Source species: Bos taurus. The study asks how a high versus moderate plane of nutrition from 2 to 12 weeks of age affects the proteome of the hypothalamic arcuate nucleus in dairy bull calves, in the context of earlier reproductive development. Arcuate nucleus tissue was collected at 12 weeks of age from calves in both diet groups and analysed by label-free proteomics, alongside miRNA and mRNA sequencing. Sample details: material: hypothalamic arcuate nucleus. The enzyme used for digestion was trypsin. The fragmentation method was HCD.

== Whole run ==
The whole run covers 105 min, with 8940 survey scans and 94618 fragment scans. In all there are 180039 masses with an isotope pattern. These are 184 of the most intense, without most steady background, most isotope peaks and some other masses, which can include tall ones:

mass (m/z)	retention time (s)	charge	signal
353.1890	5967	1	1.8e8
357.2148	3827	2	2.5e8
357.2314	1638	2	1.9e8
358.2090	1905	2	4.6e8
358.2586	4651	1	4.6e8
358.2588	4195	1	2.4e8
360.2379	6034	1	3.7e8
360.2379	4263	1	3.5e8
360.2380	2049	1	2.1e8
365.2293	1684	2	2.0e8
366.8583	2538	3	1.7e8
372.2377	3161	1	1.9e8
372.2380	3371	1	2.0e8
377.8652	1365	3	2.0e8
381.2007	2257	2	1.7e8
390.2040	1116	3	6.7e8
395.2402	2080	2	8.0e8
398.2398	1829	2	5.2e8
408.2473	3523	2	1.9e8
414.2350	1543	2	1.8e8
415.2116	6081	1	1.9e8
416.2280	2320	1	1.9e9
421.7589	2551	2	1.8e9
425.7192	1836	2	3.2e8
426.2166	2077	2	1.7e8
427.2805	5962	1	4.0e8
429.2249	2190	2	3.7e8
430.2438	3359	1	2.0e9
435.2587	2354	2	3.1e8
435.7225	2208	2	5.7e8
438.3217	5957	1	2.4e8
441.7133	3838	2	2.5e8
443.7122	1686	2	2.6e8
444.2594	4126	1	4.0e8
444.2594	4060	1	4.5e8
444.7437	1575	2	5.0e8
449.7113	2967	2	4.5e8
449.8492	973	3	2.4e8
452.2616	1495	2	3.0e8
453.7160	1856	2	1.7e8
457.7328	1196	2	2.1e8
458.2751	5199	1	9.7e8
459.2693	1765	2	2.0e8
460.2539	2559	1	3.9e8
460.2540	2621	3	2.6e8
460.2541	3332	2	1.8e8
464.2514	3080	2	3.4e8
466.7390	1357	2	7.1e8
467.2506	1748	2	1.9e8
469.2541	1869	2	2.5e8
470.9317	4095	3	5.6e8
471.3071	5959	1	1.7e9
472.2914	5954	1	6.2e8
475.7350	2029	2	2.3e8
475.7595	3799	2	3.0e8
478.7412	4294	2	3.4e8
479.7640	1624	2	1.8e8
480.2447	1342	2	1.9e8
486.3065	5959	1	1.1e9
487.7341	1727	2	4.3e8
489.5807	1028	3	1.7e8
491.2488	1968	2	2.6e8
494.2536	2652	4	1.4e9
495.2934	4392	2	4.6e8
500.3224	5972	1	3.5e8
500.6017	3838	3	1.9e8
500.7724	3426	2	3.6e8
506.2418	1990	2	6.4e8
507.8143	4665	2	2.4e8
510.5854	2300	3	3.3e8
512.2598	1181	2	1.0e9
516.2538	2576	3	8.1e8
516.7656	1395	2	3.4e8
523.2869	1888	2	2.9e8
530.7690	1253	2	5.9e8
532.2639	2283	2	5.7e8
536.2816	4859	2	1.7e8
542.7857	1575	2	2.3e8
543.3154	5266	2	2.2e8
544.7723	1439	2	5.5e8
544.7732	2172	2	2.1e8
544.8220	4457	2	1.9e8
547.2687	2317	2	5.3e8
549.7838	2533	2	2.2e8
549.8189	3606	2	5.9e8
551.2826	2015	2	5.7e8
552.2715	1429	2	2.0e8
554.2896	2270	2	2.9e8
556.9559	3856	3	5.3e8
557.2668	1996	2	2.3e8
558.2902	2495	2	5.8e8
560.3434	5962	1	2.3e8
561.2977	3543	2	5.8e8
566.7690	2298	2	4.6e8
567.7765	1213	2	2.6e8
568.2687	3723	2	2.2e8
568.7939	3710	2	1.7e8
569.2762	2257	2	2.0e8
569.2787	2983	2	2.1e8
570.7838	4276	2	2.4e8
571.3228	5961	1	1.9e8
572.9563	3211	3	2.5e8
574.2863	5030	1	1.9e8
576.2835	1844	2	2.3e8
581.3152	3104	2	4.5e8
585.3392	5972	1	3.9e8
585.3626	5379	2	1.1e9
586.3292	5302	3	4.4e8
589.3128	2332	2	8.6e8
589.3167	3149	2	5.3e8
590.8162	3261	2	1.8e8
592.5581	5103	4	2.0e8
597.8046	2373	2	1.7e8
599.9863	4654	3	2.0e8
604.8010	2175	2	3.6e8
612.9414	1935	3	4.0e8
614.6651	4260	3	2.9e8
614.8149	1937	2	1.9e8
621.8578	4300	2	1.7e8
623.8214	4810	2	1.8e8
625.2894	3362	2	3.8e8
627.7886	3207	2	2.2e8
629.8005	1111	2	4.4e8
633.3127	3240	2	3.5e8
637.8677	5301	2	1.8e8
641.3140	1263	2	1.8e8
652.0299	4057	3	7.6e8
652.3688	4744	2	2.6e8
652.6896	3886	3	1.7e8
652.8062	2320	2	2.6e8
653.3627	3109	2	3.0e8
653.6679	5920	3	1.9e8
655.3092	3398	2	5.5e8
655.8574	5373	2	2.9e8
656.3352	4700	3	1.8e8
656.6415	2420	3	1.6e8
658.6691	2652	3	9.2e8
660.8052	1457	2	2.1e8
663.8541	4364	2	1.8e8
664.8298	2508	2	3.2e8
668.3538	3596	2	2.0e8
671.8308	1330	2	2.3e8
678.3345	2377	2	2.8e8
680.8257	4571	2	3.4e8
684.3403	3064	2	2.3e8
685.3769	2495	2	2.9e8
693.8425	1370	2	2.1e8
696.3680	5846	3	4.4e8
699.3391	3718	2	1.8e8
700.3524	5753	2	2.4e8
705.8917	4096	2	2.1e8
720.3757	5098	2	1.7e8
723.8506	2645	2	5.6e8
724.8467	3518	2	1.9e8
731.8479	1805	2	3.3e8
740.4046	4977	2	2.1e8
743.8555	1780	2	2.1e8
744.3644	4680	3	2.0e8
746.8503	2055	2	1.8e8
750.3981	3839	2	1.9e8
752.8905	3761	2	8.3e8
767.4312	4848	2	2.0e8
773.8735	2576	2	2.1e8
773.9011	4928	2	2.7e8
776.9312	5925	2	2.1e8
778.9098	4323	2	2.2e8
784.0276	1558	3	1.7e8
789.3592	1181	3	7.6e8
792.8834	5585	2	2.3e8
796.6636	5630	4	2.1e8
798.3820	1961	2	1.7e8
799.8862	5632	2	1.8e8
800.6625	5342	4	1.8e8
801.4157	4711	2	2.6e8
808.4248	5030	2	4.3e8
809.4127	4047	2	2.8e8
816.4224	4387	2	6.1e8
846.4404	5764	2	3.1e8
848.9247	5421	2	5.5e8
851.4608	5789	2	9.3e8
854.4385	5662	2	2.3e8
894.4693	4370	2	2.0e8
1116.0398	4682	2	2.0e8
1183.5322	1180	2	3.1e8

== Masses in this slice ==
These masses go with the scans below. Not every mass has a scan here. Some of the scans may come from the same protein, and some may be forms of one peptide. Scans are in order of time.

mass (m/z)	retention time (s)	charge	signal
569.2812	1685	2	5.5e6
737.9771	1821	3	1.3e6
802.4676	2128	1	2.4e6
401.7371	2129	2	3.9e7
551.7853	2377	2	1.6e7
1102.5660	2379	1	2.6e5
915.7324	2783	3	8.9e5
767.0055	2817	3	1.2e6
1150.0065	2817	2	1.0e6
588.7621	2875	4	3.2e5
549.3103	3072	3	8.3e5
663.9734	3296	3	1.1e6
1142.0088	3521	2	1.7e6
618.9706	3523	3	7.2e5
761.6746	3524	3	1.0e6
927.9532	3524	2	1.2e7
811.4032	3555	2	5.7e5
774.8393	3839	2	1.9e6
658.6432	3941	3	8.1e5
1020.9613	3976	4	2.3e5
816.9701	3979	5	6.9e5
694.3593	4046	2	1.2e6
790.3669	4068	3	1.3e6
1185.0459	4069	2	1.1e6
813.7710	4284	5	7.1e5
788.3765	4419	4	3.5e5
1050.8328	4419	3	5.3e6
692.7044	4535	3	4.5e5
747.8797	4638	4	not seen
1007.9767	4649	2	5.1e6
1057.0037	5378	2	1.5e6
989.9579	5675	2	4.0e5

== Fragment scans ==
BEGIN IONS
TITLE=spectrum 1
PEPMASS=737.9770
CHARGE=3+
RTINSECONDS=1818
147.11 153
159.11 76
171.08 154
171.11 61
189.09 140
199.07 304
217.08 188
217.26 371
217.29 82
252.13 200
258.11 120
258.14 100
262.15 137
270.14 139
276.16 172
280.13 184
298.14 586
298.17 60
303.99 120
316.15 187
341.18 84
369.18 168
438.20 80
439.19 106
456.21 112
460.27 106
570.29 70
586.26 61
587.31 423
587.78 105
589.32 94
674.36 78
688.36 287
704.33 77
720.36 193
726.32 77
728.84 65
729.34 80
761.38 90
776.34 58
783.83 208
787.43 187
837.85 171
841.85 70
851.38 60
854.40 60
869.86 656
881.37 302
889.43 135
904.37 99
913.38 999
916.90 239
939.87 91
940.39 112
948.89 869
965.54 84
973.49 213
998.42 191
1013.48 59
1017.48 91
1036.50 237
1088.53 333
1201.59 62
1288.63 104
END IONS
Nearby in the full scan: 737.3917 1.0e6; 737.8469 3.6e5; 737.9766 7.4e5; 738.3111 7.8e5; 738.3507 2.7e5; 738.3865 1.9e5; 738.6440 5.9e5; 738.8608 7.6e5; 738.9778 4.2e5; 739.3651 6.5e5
Sequence: ESVASGDDRAEEDM[Oxidation]DEALEK
Est. probability: 0.99
Fragment matches: 147.11 is y1+, 171.11 is internal VA, 189.09 is a2+, 199.07 is b2-H2O+, 217.08 is b2+, 258.14 is y2-H2O+, 276.16 is y2+, 298.14 is b3-H2O+, 316.15 is b3+, 369.18 is b4-H2O+, 456.21 is b5-H2O+, 460.27 is y4+, 589.32 is y5+, 726.32 is y12++, 783.83 is y13++, 837.85 is y15-CH4SO++, 851.38 is y7+, 869.86 is y15++, 881.37 is y16-CH4SO++, 904.37 is y16-H2O++, 913.38 is y16++, 916.90 is y17-CH4SO++, 940.39 is y17-NH3++, 948.89 is y17++, 998.42 is y18++
Further peaks fit a co-eluting peptide: TSSLDGEVTPQTNK (2+, m/z 738.86): 587.31 is y5+, 688.36 is y6+, 787.43 is y7+, 973.49 is y9+

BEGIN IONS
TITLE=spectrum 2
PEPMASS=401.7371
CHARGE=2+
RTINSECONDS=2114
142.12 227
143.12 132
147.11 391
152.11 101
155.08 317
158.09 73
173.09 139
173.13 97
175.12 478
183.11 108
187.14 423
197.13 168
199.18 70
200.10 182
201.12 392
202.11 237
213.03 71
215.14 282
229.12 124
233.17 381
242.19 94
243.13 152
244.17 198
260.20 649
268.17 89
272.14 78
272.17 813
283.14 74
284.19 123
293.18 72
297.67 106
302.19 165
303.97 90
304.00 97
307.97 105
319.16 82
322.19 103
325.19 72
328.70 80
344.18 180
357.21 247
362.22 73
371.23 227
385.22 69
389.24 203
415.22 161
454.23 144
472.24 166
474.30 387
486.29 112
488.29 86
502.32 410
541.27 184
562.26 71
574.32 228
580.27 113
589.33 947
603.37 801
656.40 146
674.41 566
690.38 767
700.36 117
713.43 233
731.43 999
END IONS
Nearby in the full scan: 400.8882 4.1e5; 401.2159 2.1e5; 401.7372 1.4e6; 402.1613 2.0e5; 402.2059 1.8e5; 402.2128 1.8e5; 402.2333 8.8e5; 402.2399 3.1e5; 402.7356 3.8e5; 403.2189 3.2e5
Sequence: AGATLEIK
Est. probability: 0.99
Fragment matches: 147.11 is y1+, 200.10 is b3+, 242.19 is y2-H2O+, 260.20 is y2+, 283.14 is b4-H2O+, 293.18 is y5-H2O++, 302.19 is y5++, 328.70 is y6-H2O++, 344.18 is internal TLE, 357.21 is y7-H2O++, 371.23 is y3-H2O+, 389.24 is y3+, 415.22 is internal ATLE, 502.32 is y4+, 603.37 is y5+, 656.40 is y6-H2O+, 674.41 is y6+, 713.43 is y7-H2O+, 731.43 is y7+

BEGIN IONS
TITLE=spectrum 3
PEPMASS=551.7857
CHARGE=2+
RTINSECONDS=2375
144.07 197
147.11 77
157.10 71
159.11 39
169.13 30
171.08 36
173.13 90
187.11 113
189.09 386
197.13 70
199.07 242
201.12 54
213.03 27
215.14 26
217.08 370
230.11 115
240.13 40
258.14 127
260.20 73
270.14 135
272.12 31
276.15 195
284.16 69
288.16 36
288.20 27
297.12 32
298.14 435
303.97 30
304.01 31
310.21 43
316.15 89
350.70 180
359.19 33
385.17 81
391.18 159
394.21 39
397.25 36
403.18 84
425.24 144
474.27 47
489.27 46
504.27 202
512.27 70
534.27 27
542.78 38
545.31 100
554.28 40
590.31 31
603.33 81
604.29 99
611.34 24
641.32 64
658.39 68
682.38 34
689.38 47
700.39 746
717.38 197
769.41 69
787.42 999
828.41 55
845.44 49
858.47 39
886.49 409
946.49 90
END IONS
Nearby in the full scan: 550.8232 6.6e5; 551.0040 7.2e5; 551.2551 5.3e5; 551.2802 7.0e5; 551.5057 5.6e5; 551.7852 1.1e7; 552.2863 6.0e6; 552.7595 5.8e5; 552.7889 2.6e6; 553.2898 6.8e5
Sequence: DTVSPVLDEK
Est. probability: 0.99
Fragment matches: 147.11 is y1+, 159.11 is internal VS-CO, 169.13 is internal PV-CO, 173.13 is internal TV-CO, 187.11 is internal VS, 189.09 is a2+, 197.13 is internal PV, 199.07 is b2-H2O+, 201.12 is internal TV, 217.08 is b2+, 258.14 is y2-H2O+, 276.15 is y2+, 284.16 is internal VSP, 288.16 is a3+, 298.14 is b3-H2O+, 310.21 is internal PVL, 316.15 is b3+, 350.70 is y6++, 385.17 is b4-H2O+, 391.18 is y3+, 394.21 is y7++, 397.25 is internal SPVL, 403.18 is b4+, 425.24 is internal PVLD, 504.27 is y4+, 542.78 is p-H2O++, 554.28 is internal PVLDE, 603.33 is y5+, 682.38 is y6-H2O+, 700.39 is y6+, 769.41 is y7-H2O+, 787.42 is y7+, 886.49 is y8+

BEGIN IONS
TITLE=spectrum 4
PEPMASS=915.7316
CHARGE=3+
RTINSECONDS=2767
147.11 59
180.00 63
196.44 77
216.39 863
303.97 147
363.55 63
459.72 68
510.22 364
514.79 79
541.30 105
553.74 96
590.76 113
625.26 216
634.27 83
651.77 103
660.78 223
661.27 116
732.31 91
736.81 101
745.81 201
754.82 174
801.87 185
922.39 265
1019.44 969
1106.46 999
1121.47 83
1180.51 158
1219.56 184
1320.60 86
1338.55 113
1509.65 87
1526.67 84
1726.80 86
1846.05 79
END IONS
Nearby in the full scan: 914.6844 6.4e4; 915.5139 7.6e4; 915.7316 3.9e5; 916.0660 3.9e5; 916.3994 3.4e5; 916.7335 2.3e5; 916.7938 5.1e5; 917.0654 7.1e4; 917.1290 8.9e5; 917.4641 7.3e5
Sequence: TDATDGRDYNASASTISPPSSMEEDK
Est. probability: 0.90
Fragment matches: 147.11 is y1+, 510.22 is y9++, 553.74 is y10++, 590.76 is b11++, 625.26 is b12-H2O++, 634.27 is b12++, 660.78 is b13-H2O++, 661.27 is b13-NH3++, 754.82 is b15-H2O++, 922.39 is y8+, 1019.44 is y9+, 1106.46 is y10+, 1219.56 is y11+, 1320.60 is y12+, 1338.55 is b13+

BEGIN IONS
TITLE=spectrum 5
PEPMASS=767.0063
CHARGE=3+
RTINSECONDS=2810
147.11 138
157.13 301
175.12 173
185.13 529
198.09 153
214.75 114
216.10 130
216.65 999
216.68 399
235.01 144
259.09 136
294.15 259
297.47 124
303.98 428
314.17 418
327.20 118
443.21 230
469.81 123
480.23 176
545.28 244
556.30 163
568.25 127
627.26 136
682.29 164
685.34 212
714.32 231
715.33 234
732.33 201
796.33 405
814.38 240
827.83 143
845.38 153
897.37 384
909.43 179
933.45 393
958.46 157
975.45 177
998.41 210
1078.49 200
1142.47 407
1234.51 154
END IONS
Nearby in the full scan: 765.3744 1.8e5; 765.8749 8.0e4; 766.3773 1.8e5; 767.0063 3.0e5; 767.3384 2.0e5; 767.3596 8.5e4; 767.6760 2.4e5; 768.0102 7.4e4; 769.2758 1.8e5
Sequence: IAELEEEQSQGSTTNSDWM[Oxidation]K
Est. probability: 0.99
Fragment matches: 147.11 is y1+, 157.13 is a2+, 185.13 is b2+, 198.09 is internal QS-H2O, 216.10 is internal QS, 259.09 is internal EE, 294.15 is y2+, 314.17 is b3+, 480.23 is y3+, 556.30 is b5+, 627.26 is y11-NH3++, 682.29 is y5+, 685.34 is b6+, 732.33 is y6-CH4SO+, 796.33 is y6+, 814.38 is b7+, 897.37 is y7+, 1142.47 is y10+

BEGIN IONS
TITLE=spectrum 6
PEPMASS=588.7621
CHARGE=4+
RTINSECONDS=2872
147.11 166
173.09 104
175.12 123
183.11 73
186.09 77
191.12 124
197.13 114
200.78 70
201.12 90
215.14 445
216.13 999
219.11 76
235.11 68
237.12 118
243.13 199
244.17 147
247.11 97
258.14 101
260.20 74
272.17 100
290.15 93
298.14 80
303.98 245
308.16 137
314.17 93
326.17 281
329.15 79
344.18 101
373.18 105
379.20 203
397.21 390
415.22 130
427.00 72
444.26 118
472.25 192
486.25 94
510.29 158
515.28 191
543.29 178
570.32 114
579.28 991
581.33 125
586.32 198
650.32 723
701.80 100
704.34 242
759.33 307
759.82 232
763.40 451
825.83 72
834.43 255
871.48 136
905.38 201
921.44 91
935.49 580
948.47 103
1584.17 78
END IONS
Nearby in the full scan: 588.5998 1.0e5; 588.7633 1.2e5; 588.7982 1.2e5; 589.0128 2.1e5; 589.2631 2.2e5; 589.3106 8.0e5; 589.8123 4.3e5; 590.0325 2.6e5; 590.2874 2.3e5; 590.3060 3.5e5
Sequence: RESVASGDDRAEEDMDEALEK
Est. probability: 0.90
Fragment matches: 147.11 is y1+, 258.14 is y2-H2O+, 344.18 is b7++, 373.18 is b3+, 444.26 is a4+, 472.25 is b4+, 543.29 is b5+, 701.80 is b13++, 704.34 is y6+, 759.33 is b14++, 905.38 is y16++
Further peaks fit a co-eluting peptide: EITALAPSTM[Oxidation]K (2+, m/z 589.31): 243.13 is b2+, 415.22 is b4+, 579.28 is y5+, 650.32 is y6+, 763.40 is y7+, 935.49 is y9+

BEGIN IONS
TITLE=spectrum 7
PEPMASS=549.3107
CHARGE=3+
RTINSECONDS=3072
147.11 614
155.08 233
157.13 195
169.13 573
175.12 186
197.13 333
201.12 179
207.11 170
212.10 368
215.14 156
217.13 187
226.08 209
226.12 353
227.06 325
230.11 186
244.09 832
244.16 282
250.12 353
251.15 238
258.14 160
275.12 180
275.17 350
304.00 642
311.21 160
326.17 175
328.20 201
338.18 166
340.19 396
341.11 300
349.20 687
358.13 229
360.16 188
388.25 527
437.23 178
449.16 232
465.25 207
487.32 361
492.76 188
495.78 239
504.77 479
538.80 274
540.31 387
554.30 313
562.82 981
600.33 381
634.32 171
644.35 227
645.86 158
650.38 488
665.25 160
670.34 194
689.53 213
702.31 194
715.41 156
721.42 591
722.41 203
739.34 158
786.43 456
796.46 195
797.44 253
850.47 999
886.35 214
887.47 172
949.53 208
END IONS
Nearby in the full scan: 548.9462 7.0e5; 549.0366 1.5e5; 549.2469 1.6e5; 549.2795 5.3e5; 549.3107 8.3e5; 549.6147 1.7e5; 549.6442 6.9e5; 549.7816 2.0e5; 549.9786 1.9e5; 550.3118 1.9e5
Sequence: LKQTEPVEAYVIQK
Est. probability: 0.99
Fragment matches: 147.11 is y1+, 244.16 is y4++, 258.14 is y2-NH3+, 275.17 is y2+, 326.17 is internal EPV, 340.19 is b6-H2O++, 349.20 is b6++, 388.25 is y3+, 487.32 is y4+, 600.33 is b5+, 650.38 is y5+, 721.42 is y6+, 796.46 is b7+, 850.47 is y7+, 949.53 is y8+

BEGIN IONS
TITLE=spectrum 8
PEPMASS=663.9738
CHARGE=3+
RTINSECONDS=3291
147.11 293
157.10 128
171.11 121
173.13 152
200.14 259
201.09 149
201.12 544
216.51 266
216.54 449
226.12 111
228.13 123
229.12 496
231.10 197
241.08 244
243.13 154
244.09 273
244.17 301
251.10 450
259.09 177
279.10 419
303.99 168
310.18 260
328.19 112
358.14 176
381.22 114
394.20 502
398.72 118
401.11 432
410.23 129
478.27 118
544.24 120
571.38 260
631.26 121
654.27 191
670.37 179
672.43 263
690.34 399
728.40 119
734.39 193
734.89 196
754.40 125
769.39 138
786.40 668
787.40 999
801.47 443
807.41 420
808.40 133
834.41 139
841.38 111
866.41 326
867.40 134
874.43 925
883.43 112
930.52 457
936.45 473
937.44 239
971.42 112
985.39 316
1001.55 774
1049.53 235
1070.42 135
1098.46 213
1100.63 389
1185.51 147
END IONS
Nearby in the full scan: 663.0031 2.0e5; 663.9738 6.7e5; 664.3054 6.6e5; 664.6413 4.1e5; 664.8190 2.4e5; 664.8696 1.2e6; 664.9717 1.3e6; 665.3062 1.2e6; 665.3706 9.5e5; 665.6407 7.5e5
Sequence: EEC[Carbamidomethyl]PRPM[Oxidation]SISPPDFSPK
Est. probability: 0.99
Fragment matches: 147.11 is y1+, 157.10 is y3-H2O++, 231.10 is a2+, 241.08 is b2-H2O+, 244.17 is y2+, 259.09 is b2+, 394.20 is y7++, 401.11 is b3-H2O+, 478.27 is y4+, 544.24 is internal PPDFS, 654.27 is b5-H2O+, 690.34 is y6+, 754.40 is y14-CH4SO++, 769.39 is y7-H2O+, 786.40 is y14++, 787.40 is y7+, 834.41 is y15-CH4SO++, 866.41 is y15++, 874.43 is y8+, 985.39 is b8-H2O+, 1098.46 is b9-H2O+, 1185.51 is b10-H2O+

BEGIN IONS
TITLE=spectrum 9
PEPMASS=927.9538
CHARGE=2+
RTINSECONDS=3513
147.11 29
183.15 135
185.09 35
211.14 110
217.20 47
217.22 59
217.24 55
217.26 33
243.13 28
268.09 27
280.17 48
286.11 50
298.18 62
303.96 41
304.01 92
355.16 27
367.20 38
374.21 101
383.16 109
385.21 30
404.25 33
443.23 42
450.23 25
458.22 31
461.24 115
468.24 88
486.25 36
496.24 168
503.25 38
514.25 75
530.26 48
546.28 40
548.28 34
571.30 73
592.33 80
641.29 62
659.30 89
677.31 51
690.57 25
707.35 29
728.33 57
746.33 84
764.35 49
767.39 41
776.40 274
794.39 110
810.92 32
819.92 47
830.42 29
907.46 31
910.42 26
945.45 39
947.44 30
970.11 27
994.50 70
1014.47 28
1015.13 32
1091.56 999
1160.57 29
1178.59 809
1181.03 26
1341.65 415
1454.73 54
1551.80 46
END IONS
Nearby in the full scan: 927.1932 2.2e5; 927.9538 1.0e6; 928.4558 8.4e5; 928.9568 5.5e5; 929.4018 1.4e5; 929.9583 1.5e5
Sequence: ESSPLYSPSLSDSTSAVK
Est. probability: 0.99
Fragment matches: 147.11 is y1+, 183.15 is internal PL-CO, 185.09 is internal SP, 211.14 is internal PL, 280.17 is internal SPL-H2O, 286.11 is b3-H2O+, 298.18 is internal SPL, 374.21 is internal PLY, 383.16 is b4-H2O+, 385.21 is internal SSPL, 404.25 is y4+, 461.24 is internal SPLY, 496.24 is b5-H2O+, 514.25 is b5+, 546.28 is y11++, 592.33 is y6+, 659.30 is b6-H2O+, 677.31 is b6+, 707.35 is y7+, 746.33 is b7-H2O+, 764.35 is b7+, 767.39 is y15-H2O++, 776.40 is y15++, 794.39 is y8+, 810.92 is y16-H2O++, 819.92 is y16++, 907.46 is y9+, 994.50 is y10+, 1091.56 is y11+, 1160.57 is y12-H2O+, 1178.59 is y12+, 1341.65 is y13+, 1454.73 is y14+, 1551.80 is y15+

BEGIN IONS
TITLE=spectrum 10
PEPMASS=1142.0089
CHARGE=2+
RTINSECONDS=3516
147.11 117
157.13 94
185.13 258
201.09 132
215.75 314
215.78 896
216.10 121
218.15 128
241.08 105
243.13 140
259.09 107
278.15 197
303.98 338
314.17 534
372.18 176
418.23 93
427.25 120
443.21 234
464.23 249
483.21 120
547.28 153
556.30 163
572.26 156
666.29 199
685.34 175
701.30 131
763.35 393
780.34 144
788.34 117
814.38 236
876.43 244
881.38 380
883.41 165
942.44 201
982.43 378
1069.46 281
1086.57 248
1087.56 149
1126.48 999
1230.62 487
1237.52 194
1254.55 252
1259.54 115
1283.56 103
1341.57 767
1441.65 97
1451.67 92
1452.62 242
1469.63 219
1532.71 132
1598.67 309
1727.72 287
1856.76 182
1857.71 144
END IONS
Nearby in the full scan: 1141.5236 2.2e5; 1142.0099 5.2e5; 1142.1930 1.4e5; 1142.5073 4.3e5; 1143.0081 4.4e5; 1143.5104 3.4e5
Relative to scan 5, the neutral mass is about 15.99 Da lighter. Recurring here: scan 5's b2+, b3+, b5+, b6+, b7+ and y1+. Shifted by that mass: scan 5's y2+ to 278.15, y3+ to 464.23, y5+ to 666.29, y6+ to 780.34, y7+ to 881.38.
Sequence: IAELEEEQSQGSTTNSDWMK
Est. probability: 0.99
Fragment matches: 147.11 is y1+, 157.13 is a2+, 185.13 is b2+, 201.09 is internal AE, 216.10 is internal QS, 241.08 is internal EE-H2O, 243.13 is internal EL, 259.09 is internal EE, 278.15 is y2+, 314.17 is b3+, 372.18 is internal ELE, 427.25 is b4+, 443.21 is internal AELE, 464.23 is y3+, 556.30 is b5+, 666.29 is y5+, 685.34 is b6+, 780.34 is y6+, 814.38 is b7+, 881.38 is y7+, 942.44 is b8+, 982.43 is y8+, 1069.46 is y9+, 1126.48 is y10+, 1237.52 is y11-NH3+, 1254.55 is y11+, 1283.56 is b12-H2O+, 1341.57 is y12+, 1452.62 is y13-NH3+, 1469.63 is y13+, 1598.67 is y14+, 1727.72 is y15+, 1856.76 is y16+

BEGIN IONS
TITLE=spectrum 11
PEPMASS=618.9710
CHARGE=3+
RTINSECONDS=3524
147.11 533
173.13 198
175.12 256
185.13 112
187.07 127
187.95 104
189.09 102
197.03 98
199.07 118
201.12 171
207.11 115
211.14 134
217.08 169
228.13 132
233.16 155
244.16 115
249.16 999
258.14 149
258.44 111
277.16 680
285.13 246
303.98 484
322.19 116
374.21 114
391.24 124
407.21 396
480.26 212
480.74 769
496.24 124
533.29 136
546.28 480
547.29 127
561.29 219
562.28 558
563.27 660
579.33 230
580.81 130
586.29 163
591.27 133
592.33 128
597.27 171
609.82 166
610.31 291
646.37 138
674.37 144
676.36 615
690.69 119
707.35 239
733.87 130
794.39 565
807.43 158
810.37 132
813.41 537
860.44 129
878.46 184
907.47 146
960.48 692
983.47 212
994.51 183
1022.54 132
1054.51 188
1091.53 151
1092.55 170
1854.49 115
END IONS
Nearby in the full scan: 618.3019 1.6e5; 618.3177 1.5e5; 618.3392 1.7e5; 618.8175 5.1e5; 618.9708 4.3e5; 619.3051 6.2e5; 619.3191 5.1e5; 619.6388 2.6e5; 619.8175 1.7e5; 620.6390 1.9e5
Same neutral mass as scan 9, in a different charge state and at about the same time. Recurring here: that scan's y1+, y6+, y7+, y8+, y9+, y10+ and y11++.
Sequence: ESSPLYSPSLSDSTSAVK
Est. probability: 0.90
Fragment matches: 147.11 is y1+, 189.09 is a2+, 199.07 is b2-H2O+, 217.08 is b2+, 496.24 is b5-H2O+, 546.28 is y11++, 592.33 is y6+, 707.35 is y7+, 794.39 is y8+, 907.47 is y9+, 994.51 is y10+

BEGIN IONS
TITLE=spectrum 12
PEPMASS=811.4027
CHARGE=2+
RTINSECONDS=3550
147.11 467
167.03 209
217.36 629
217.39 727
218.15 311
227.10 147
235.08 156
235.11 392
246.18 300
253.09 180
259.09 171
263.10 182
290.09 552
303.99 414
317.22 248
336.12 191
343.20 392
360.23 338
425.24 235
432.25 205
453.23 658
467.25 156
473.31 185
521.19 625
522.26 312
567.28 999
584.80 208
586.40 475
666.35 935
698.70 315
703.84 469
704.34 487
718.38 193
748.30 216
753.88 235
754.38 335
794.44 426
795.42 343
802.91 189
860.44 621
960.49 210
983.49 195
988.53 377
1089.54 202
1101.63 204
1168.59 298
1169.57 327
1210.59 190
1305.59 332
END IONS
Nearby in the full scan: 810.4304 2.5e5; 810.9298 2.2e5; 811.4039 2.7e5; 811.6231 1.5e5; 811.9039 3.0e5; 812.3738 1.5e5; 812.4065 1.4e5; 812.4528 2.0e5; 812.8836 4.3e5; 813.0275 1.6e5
Sequence: DFEELKAEEVDVAK
Est. probability: 0.99
Fragment matches: 147.11 is y1+, 218.15 is y2+, 235.11 is a2+, 263.10 is b2+, 317.22 is y3+, 432.25 is y4+, 521.19 is b4+, 753.88 is y13++, 754.38 is y13++ M+1, 860.44 is y8+, 988.53 is y9+, 1305.59 is b11+

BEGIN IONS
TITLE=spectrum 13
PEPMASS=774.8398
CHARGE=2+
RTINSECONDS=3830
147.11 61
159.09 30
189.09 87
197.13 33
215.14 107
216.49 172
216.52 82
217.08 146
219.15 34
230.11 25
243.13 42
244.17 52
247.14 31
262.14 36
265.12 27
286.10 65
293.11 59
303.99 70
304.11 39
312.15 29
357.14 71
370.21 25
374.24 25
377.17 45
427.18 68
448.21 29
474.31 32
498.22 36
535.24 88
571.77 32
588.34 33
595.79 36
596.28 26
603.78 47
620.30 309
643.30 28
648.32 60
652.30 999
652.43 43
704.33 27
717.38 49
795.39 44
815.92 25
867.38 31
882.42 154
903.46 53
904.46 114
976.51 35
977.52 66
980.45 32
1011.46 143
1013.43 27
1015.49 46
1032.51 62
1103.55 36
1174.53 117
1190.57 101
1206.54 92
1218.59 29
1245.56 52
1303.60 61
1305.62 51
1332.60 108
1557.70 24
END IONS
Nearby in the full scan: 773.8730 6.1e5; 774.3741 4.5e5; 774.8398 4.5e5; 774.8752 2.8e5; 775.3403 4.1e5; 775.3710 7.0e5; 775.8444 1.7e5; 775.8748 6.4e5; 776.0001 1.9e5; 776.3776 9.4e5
Sequence: SESAYESFLSADDK
Est. probability: 0.99
Fragment matches: 147.11 is y1+, 189.09 is a2+, 217.08 is b2+, 262.14 is y2+, 286.10 is b3-H2O+, 304.11 is b3+, 357.14 is b4-H2O+, 377.17 is y3+, 448.21 is y4+, 535.24 is y5+, 648.32 is y6+, 795.39 is y7+, 882.42 is y8+, 1011.46 is y9+, 1174.53 is y10+, 1245.56 is y11+, 1332.60 is y12+

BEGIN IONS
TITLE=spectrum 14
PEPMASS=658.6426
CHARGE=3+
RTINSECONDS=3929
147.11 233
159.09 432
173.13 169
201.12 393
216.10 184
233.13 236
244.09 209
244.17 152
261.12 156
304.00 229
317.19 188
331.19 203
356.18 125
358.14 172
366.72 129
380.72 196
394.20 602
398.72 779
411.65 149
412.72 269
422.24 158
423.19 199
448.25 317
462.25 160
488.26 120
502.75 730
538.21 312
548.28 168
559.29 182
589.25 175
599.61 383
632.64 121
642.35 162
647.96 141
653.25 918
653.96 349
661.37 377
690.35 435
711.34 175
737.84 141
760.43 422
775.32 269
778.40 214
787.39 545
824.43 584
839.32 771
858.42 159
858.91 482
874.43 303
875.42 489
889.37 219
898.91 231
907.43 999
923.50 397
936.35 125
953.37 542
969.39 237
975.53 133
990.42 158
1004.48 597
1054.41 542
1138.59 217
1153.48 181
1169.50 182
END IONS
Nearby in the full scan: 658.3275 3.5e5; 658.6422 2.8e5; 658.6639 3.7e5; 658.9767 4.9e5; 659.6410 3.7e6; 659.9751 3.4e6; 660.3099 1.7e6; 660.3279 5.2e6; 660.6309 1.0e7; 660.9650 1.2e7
Against scan 8, the neutral mass is about 15.99 Da lighter. Recurring here: scan 8's y1+, y2+, y6+, y7+, y7++ and y8+. Shifted by that mass, divided by the ion's charge: that scan's y14++ to 778.40, y15++ to 858.42.
Sequence: EEC[Carbamidomethyl]PRPMSISPPDFSPK
Est. probability: 0.90
Fragment matches: 147.11 is y1+, 244.17 is y2+, 394.20 is y7++, 690.35 is y6+, 778.40 is y14++, 787.39 is y7+, 858.42 is y15++, 874.43 is y8+, 969.39 is b8-H2O+, 1169.50 is b10-H2O+

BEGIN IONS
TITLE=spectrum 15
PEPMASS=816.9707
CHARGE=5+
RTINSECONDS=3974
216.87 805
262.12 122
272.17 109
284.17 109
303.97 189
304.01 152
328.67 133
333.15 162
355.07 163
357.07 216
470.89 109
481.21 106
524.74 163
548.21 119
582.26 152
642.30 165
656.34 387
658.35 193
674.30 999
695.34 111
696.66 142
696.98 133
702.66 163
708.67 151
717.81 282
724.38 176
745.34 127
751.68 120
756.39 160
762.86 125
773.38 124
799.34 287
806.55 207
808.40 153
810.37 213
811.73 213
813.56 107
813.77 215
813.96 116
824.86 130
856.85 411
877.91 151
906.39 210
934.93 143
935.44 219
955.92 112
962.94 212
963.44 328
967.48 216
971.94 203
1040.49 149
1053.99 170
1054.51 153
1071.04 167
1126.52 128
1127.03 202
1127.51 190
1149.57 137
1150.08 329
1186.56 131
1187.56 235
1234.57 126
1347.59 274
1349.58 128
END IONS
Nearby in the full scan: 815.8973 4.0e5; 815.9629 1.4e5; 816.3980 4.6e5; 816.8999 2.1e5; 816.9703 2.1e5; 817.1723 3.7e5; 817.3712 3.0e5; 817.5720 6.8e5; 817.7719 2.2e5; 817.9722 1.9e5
Sequence: QSPDHPTVGAGMLHITENGPTEVDYSPSDM[Oxidation]QDSSLSHK
Est. probability: 0.90
Fragment matches: 284.17 is y2+, 524.74 is y9++, 548.21 is b5-NH3+, 582.26 is y10++, 658.35 is y6+, 674.30 is y12++, 717.81 is y13++, 762.86 is b15-NH3++, 773.38 is y7+, 799.34 is y14++, 813.56 is p-NH3^5, 856.85 is y15++, 877.91 is b17-NH3++, 906.39 is y16++, 934.93 is b18-NH3++, 962.94 is b19-H2O++, 963.44 is b19-NH3++, 971.94 is b19++, 1126.52 is b22-H2O++, 1127.03 is b22-NH3++, 1347.59 is y12+

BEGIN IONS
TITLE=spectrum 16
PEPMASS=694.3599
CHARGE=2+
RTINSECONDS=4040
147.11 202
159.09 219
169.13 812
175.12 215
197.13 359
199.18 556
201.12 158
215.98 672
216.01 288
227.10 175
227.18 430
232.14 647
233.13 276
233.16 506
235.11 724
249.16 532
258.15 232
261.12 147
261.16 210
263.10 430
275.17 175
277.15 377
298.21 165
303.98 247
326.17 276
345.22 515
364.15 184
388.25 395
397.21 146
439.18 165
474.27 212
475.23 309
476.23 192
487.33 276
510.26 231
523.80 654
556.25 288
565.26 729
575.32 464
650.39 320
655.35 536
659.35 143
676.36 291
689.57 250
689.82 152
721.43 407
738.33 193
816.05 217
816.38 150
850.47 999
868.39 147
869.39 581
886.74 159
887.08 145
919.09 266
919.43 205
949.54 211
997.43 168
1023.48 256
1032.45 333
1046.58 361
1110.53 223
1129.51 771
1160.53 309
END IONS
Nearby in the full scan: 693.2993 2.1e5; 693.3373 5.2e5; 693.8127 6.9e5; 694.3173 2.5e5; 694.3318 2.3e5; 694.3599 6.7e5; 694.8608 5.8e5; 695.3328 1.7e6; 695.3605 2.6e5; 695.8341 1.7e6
Relative to scan 7, this peptide measures about 258.21 Da lighter. Recurring here: scan 7's y1+, y2+, y3+, y4+, y5+, y6+, y7+ and y8+.
Sequence: [Gln->pyro-Glu]-QTEPVEAYVIQK
Est. probability: 0.99
Fragment matches: 147.11 is y1+, 258.15 is y2-NH3+, 275.17 is y2+, 326.17 is internal EPV, 364.15 is internal EAY, 388.25 is y3+, 397.21 is internal PVEA, 439.18 is b4+, 487.33 is y4+, 523.80 is y9++, 650.39 is y5+, 721.43 is y6+, 738.33 is b7+, 850.47 is y7+, 949.54 is y8+, 1046.58 is y9+
Further peaks fit a co-eluting peptide: FIPYTEEFSEK (2+, m/z 695.33): 261.16 is b2+, 510.26 is y4+, 869.39 is y7+, 1032.45 is y8+, 1129.51 is y9+

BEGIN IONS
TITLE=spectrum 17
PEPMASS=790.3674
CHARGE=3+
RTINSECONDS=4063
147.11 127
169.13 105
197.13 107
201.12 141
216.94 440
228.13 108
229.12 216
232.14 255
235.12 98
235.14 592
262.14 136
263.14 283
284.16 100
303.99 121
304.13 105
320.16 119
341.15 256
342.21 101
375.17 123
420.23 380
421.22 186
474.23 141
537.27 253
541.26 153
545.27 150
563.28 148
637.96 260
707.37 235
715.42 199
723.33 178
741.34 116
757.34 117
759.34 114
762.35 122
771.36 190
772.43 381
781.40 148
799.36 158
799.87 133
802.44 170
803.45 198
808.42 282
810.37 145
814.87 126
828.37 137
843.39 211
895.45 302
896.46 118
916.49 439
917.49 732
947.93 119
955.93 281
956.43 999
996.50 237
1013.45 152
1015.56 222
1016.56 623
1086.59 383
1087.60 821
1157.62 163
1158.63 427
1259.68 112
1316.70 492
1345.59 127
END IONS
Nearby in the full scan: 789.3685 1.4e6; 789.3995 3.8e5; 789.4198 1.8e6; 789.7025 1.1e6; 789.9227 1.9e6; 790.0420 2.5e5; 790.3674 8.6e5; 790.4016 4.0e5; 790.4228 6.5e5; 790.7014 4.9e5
Sequence: EASPDQISPVSDM[Oxidation]TSTGLFQDK
Est. probability: 0.90
Fragment matches: 147.11 is y1+, 262.14 is y2+, 537.27 is y4+, 707.37 is y6+, 723.33 is b7-H2O+, 741.34 is b7+, 762.35 is y14-H2O++, 771.36 is y14++, 808.42 is y7+, 810.37 is b8-H2O+, 814.87 is y15++, 828.37 is b8+, 895.45 is y8+, 996.50 is y9+, 1345.59 is y12+
Further peaks fit a co-eluting peptide: VYGTAAVNSPVVSWK (2+, m/z 789.42): 263.14 is b2+, 320.16 is b3+, 420.23 is y3+, 563.28 is b6+, 715.42 is y6+, 802.44 is y7+, 916.49 is y8+, 1015.56 is y9+, 1086.59 is y10+

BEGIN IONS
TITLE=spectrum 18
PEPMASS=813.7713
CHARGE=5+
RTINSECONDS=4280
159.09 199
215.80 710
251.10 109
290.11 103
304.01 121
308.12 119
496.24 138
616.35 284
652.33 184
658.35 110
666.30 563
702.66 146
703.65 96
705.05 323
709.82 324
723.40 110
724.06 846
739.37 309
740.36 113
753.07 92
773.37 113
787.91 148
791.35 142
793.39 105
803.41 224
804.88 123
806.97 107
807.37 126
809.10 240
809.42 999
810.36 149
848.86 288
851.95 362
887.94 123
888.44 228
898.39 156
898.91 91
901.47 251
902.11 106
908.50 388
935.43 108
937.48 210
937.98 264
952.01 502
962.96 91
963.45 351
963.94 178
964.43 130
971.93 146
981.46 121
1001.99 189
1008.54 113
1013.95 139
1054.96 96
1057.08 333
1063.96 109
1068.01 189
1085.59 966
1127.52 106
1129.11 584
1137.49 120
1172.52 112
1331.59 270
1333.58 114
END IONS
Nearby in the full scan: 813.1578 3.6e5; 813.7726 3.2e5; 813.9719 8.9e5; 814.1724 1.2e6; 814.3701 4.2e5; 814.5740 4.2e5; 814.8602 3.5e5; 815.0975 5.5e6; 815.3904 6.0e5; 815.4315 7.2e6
Against scan 15, this peptide measures about 16.00 Da lighter. Shared peaks include that scan's y6+ and y7+. Shifted by that mass, divided by the ion's charge: that scan's y12+ to 1331.59, y12++ to 666.30, y13++ to 709.82, y14++ to 791.35, y15++ to 848.86.
Sequence: QSPDHPTVGAGMLHITENGPTEVDYSPSDMQDSSLSHK
Est. probability: 0.60
Fragment matches: 658.35 is y6+, 666.30 is y12++, 709.82 is y13++, 773.37 is y7+, 791.35 is y14++, 810.36 is p-NH3^5, 848.86 is y15++, 898.39 is y16++, 962.96 is b19-H2O++, 963.45 is b19-NH3++, 1331.59 is y12+

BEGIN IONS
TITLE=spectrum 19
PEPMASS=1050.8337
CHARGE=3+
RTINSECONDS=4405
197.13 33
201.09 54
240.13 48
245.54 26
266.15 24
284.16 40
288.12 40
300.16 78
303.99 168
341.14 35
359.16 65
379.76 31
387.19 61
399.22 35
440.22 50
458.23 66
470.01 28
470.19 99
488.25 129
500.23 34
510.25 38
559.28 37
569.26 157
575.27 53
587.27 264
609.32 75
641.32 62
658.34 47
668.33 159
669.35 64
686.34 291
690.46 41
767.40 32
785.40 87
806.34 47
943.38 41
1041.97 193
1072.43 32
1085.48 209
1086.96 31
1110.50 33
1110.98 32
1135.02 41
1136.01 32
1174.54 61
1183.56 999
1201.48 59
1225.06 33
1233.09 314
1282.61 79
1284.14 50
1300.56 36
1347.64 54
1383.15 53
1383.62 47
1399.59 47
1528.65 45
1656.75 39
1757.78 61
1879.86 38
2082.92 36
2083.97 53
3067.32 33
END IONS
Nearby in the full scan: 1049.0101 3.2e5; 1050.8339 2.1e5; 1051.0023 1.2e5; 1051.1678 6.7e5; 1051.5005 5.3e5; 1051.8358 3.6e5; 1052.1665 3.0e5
Sequence: VSAEAEVVPVSPEVTQEVVEEHC[Carbamidomethyl]ASPEDK
Est. probability: 0.99
Fragment matches: 197.13 is internal VP, 201.09 is internal AE, 240.13 is b3-H2O+, 284.16 is internal PVS, 288.12 is internal SAE, 300.16 is internal AEV, 341.14 is internal TQE-H2O, 359.16 is internal TQE, 387.19 is b4+, 399.22 is internal AEVV, 440.22 is b5-H2O+, 458.23 is b5+, 510.25 is internal PVSPE, 569.26 is b6-H2O+, 575.27 is y5+, 587.27 is b6+, 609.32 is internal PVSPEV, 658.34 is a7+, 668.33 is b7-H2O+, 686.34 is b7+, 767.40 is b8-H2O+, 785.40 is b8+, 806.34 is y7+, 943.38 is y8+, 1041.97 is y18++, 1072.43 is y9+, 1085.48 is y19++, 1135.02 is y20++, 1174.54 is y21-H2O++, 1183.56 is y21++, 1201.48 is y10+, 1233.09 is y22++, 1282.61 is y23++, 1300.56 is y11+, 1399.59 is y12+, 1528.65 is y13+, 1656.75 is y14+, 1757.78 is y15+, 2082.92 is y18+

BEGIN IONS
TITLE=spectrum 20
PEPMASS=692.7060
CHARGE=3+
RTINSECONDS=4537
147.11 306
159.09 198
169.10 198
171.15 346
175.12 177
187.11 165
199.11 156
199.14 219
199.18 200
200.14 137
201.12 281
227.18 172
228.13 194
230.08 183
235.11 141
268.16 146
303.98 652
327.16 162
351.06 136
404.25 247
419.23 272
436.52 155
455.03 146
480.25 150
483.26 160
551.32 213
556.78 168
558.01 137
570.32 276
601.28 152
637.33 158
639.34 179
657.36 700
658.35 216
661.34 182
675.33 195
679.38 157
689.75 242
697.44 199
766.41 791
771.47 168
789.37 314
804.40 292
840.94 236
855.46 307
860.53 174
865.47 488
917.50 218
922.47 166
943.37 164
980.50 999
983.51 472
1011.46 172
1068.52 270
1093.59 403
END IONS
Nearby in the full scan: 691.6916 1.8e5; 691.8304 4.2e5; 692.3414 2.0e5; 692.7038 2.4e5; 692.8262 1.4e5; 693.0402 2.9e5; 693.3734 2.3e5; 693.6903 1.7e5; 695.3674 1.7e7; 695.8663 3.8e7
Sequence: KLGGDVSPTQIDVSQFGSLK
Est. probability: 0.99
Fragment matches: 147.11 is y1+, 169.10 is internal VS-H2O, 187.11 is internal VS, 199.11 is internal PT, 201.12 is internal SL, 228.13 is internal LGG, 230.08 is internal GGD, 327.16 is internal PTQ, 404.25 is y4+, 419.23 is b9-H2O++, 483.26 is b10-H2O++, 551.32 is y5+, 570.32 is b6+, 639.34 is b7-H2O+, 657.36 is b7+, 679.38 is y6+, 766.41 is y7+, 855.46 is b9+, 865.47 is y8+, 980.50 is y9+, 983.51 is b10+, 1093.59 is y10+

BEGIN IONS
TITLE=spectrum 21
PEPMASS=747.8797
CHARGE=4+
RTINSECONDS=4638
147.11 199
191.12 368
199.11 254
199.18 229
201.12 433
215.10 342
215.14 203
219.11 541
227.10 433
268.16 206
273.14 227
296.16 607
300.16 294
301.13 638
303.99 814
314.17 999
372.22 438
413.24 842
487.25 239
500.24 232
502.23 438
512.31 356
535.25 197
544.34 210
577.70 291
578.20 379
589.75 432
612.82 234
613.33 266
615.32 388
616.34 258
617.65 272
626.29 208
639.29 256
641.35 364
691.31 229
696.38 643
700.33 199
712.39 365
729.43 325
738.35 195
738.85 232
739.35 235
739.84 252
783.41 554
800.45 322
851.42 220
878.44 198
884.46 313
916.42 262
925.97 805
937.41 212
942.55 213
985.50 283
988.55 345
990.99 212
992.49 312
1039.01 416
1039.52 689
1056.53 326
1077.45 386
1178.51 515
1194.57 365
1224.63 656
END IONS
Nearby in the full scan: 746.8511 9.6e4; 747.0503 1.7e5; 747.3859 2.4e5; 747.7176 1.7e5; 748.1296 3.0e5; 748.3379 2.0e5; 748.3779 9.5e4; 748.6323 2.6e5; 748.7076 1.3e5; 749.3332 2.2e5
Sequence: [Acetyl]-ATVVVEAAEPEPSGSIANPAATTSPSLSHR
Est. probability: 0.90
Fragment matches: 215.10 is b2+, 296.16 is b3-H2O+, 300.16 is internal VEA, 314.17 is b3+, 413.24 is b4+, 512.31 is b5+, 612.82 is y12++, 617.65 is y19+++, 641.35 is b6+, 696.38 is y6+, 712.39 is b7+, 783.41 is y7+, 884.46 is y8+, 925.97 is y19++, 985.50 is y9+, 1039.01 is y21++, 1039.52 is y10-NH3+, 1056.53 is y10+, 1224.63 is y12+

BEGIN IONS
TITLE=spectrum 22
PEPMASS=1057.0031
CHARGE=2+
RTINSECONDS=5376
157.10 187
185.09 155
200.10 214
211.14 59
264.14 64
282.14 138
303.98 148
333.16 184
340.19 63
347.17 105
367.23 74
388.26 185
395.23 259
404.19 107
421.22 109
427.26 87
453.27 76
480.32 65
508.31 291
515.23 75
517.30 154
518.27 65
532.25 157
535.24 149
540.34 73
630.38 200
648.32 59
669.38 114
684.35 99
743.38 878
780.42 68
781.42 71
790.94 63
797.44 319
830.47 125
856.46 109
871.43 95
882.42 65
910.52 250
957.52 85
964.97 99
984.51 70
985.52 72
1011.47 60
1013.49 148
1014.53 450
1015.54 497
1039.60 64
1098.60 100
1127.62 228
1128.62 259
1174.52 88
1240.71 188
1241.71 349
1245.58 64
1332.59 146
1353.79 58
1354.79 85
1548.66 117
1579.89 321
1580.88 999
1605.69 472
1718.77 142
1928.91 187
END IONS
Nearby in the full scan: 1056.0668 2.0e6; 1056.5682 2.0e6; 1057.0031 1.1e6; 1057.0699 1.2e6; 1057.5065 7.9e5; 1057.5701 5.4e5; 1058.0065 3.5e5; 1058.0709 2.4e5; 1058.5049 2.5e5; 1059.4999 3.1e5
Relative to scan 13, the neutral mass is about 564.33 Da heavier. The peaks in common include scan 13's y5+, y6+, y8+, y9+, y10+, y11+ and y12+. Moved by the same mass: that scan's b2+ to 781.42 (b8+ here).
Sequence: SPPLIGSESAYESFLSADDK
Est. probability: 0.99
Fragment matches: 157.10 is a2+, 185.09 is b2+, 264.14 is b3-H2O+, 282.14 is b3+, 367.23 is a4+, 395.23 is b4+, 480.32 is a5+, 508.31 is b5+, 535.24 is y5+, 648.32 is y6+, 781.42 is b8+, 882.42 is y8+, 964.97 is y18++, 1011.47 is y9+, 1013.49 is y19++, 1174.52 is y10+, 1245.58 is y11+, 1332.59 is y12+, 1548.66 is y14+, 1605.69 is y15+, 1718.77 is y16+, 1928.91 is y18+

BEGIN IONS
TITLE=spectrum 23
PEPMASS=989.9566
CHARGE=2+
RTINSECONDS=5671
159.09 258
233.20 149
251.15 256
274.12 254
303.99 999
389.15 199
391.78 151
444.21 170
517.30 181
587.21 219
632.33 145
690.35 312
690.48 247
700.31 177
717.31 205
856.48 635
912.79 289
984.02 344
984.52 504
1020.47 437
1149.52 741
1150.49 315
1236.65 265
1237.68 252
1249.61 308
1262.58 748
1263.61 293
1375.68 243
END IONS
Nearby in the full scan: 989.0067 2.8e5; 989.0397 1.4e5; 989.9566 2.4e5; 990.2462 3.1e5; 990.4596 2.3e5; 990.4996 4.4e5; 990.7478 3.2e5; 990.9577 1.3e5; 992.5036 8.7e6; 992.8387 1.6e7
Sequence: SWDTNLIEC[Carbamidomethyl]N[Deamidated]LDQELK
Est. probability: 0.95
Fragment matches: 159.09 is immonium W, 274.12 is b2+, 389.15 is b3+, 444.21 is internal DTNL, 517.30 is y4+, 587.21 is b5-NH3+, 632.33 is y5+, 700.31 is b6-NH3+, 717.31 is b6+, 1020.47 is y8+, 1149.52 is y9+, 1262.58 is y10+, 1375.68 is y11+

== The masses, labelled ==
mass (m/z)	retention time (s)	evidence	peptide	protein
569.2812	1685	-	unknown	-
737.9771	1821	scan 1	ESVASGDDRAEEDM[Oxidation]DEALEK	MAP1B
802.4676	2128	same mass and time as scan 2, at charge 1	AGATLEIK	MAP1B
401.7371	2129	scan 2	AGATLEIK	MAP1B
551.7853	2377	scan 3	DTVSPVLDEK	MAP1B
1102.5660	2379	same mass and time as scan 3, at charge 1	DTVSPVLDEK	MAP1B
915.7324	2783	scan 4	TDATDGRDYNASASTISPPSSMEEDK	MAP1B
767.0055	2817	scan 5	IAELEEEQSQGSTTNSDWM[Oxidation]K	MAP1B
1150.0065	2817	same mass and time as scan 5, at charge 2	IAELEEEQSQGSTTNSDWM[Oxidation]K	MAP1B
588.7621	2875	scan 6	RESVASGDDRAEEDMDEALEK	MAP1B
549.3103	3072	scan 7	LKQTEPVEAYVIQK	MAP1B
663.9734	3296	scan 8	EEC[Carbamidomethyl]PRPM[Oxidation]SISPPDFSPK	MAP1B
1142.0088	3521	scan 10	IAELEEEQSQGSTTNSDWMK	MAP1B
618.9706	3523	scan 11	ESSPLYSPSLSDSTSAVK	MAP1B
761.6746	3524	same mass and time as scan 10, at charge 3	IAELEEEQSQGSTTNSDWMK	MAP1B
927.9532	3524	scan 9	ESSPLYSPSLSDSTSAVK	MAP1B
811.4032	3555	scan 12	DFEELKAEEVDVAK	MAP1B
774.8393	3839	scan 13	SESAYESFLSADDK	MAP1B
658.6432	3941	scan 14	EEC[Carbamidomethyl]PRPMSISPPDFSPK	MAP1B
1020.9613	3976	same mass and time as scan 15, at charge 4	QSPDHPTVGAGMLHITENGPTEVDYSPSDM[Oxidation]QDSSLSHK	MAP1B
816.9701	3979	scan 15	QSPDHPTVGAGMLHITENGPTEVDYSPSDM[Oxidation]QDSSLSHK	MAP1B
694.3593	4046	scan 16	[Gln->pyro-Glu]-QTEPVEAYVIQK	MAP1B
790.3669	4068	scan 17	EASPDQISPVSDM[Oxidation]TSTGLFQDK	MAP1B
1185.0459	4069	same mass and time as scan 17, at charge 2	EASPDQISPVSDM[Oxidation]TSTGLFQDK	MAP1B
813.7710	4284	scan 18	QSPDHPTVGAGMLHITENGPTEVDYSPSDMQDSSLSHK (uncertain)	MAP1B, if the peptide is right
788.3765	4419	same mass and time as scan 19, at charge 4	VSAEAEVVPVSPEVTQEVVEEHC[Carbamidomethyl]ASPEDK	MAP1B
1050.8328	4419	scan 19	VSAEAEVVPVSPEVTQEVVEEHC[Carbamidomethyl]ASPEDK	MAP1B
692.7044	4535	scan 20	KLGGDVSPTQIDVSQFGSLK	MAP1B
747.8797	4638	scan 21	[Acetyl]-ATVVVEAAEPEPSGSIANPAATTSPSLSHR	MAP1B
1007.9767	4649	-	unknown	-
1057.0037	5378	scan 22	SPPLIGSESAYESFLSADDK	MAP1B
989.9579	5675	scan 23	SWDTNLIEC[Carbamidomethyl]N[Deamidated]LDQELK	MAP1B

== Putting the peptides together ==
- Scans 1, 2, 3, 4, 5, 6, 7, 8, 9, 10, 11, 12, 13, 14, 15, 16, 17, 19, 20, 21, 22 and 23: 19 peptides of Microtubule associated protein 1B (MAP1B, A0A3Q1MTY6). These scans cover residues 2-31, 65-80, 328-347, 836-849, 864-877, 987-1007, 1183-1208, 1227-1244, 1282-1310, 1394-1413, 1430-1451, 1490-1509, 1606-1622, 1660-1697 and 1786-1803 of its 2463 residues. Scan 18 may belong here too.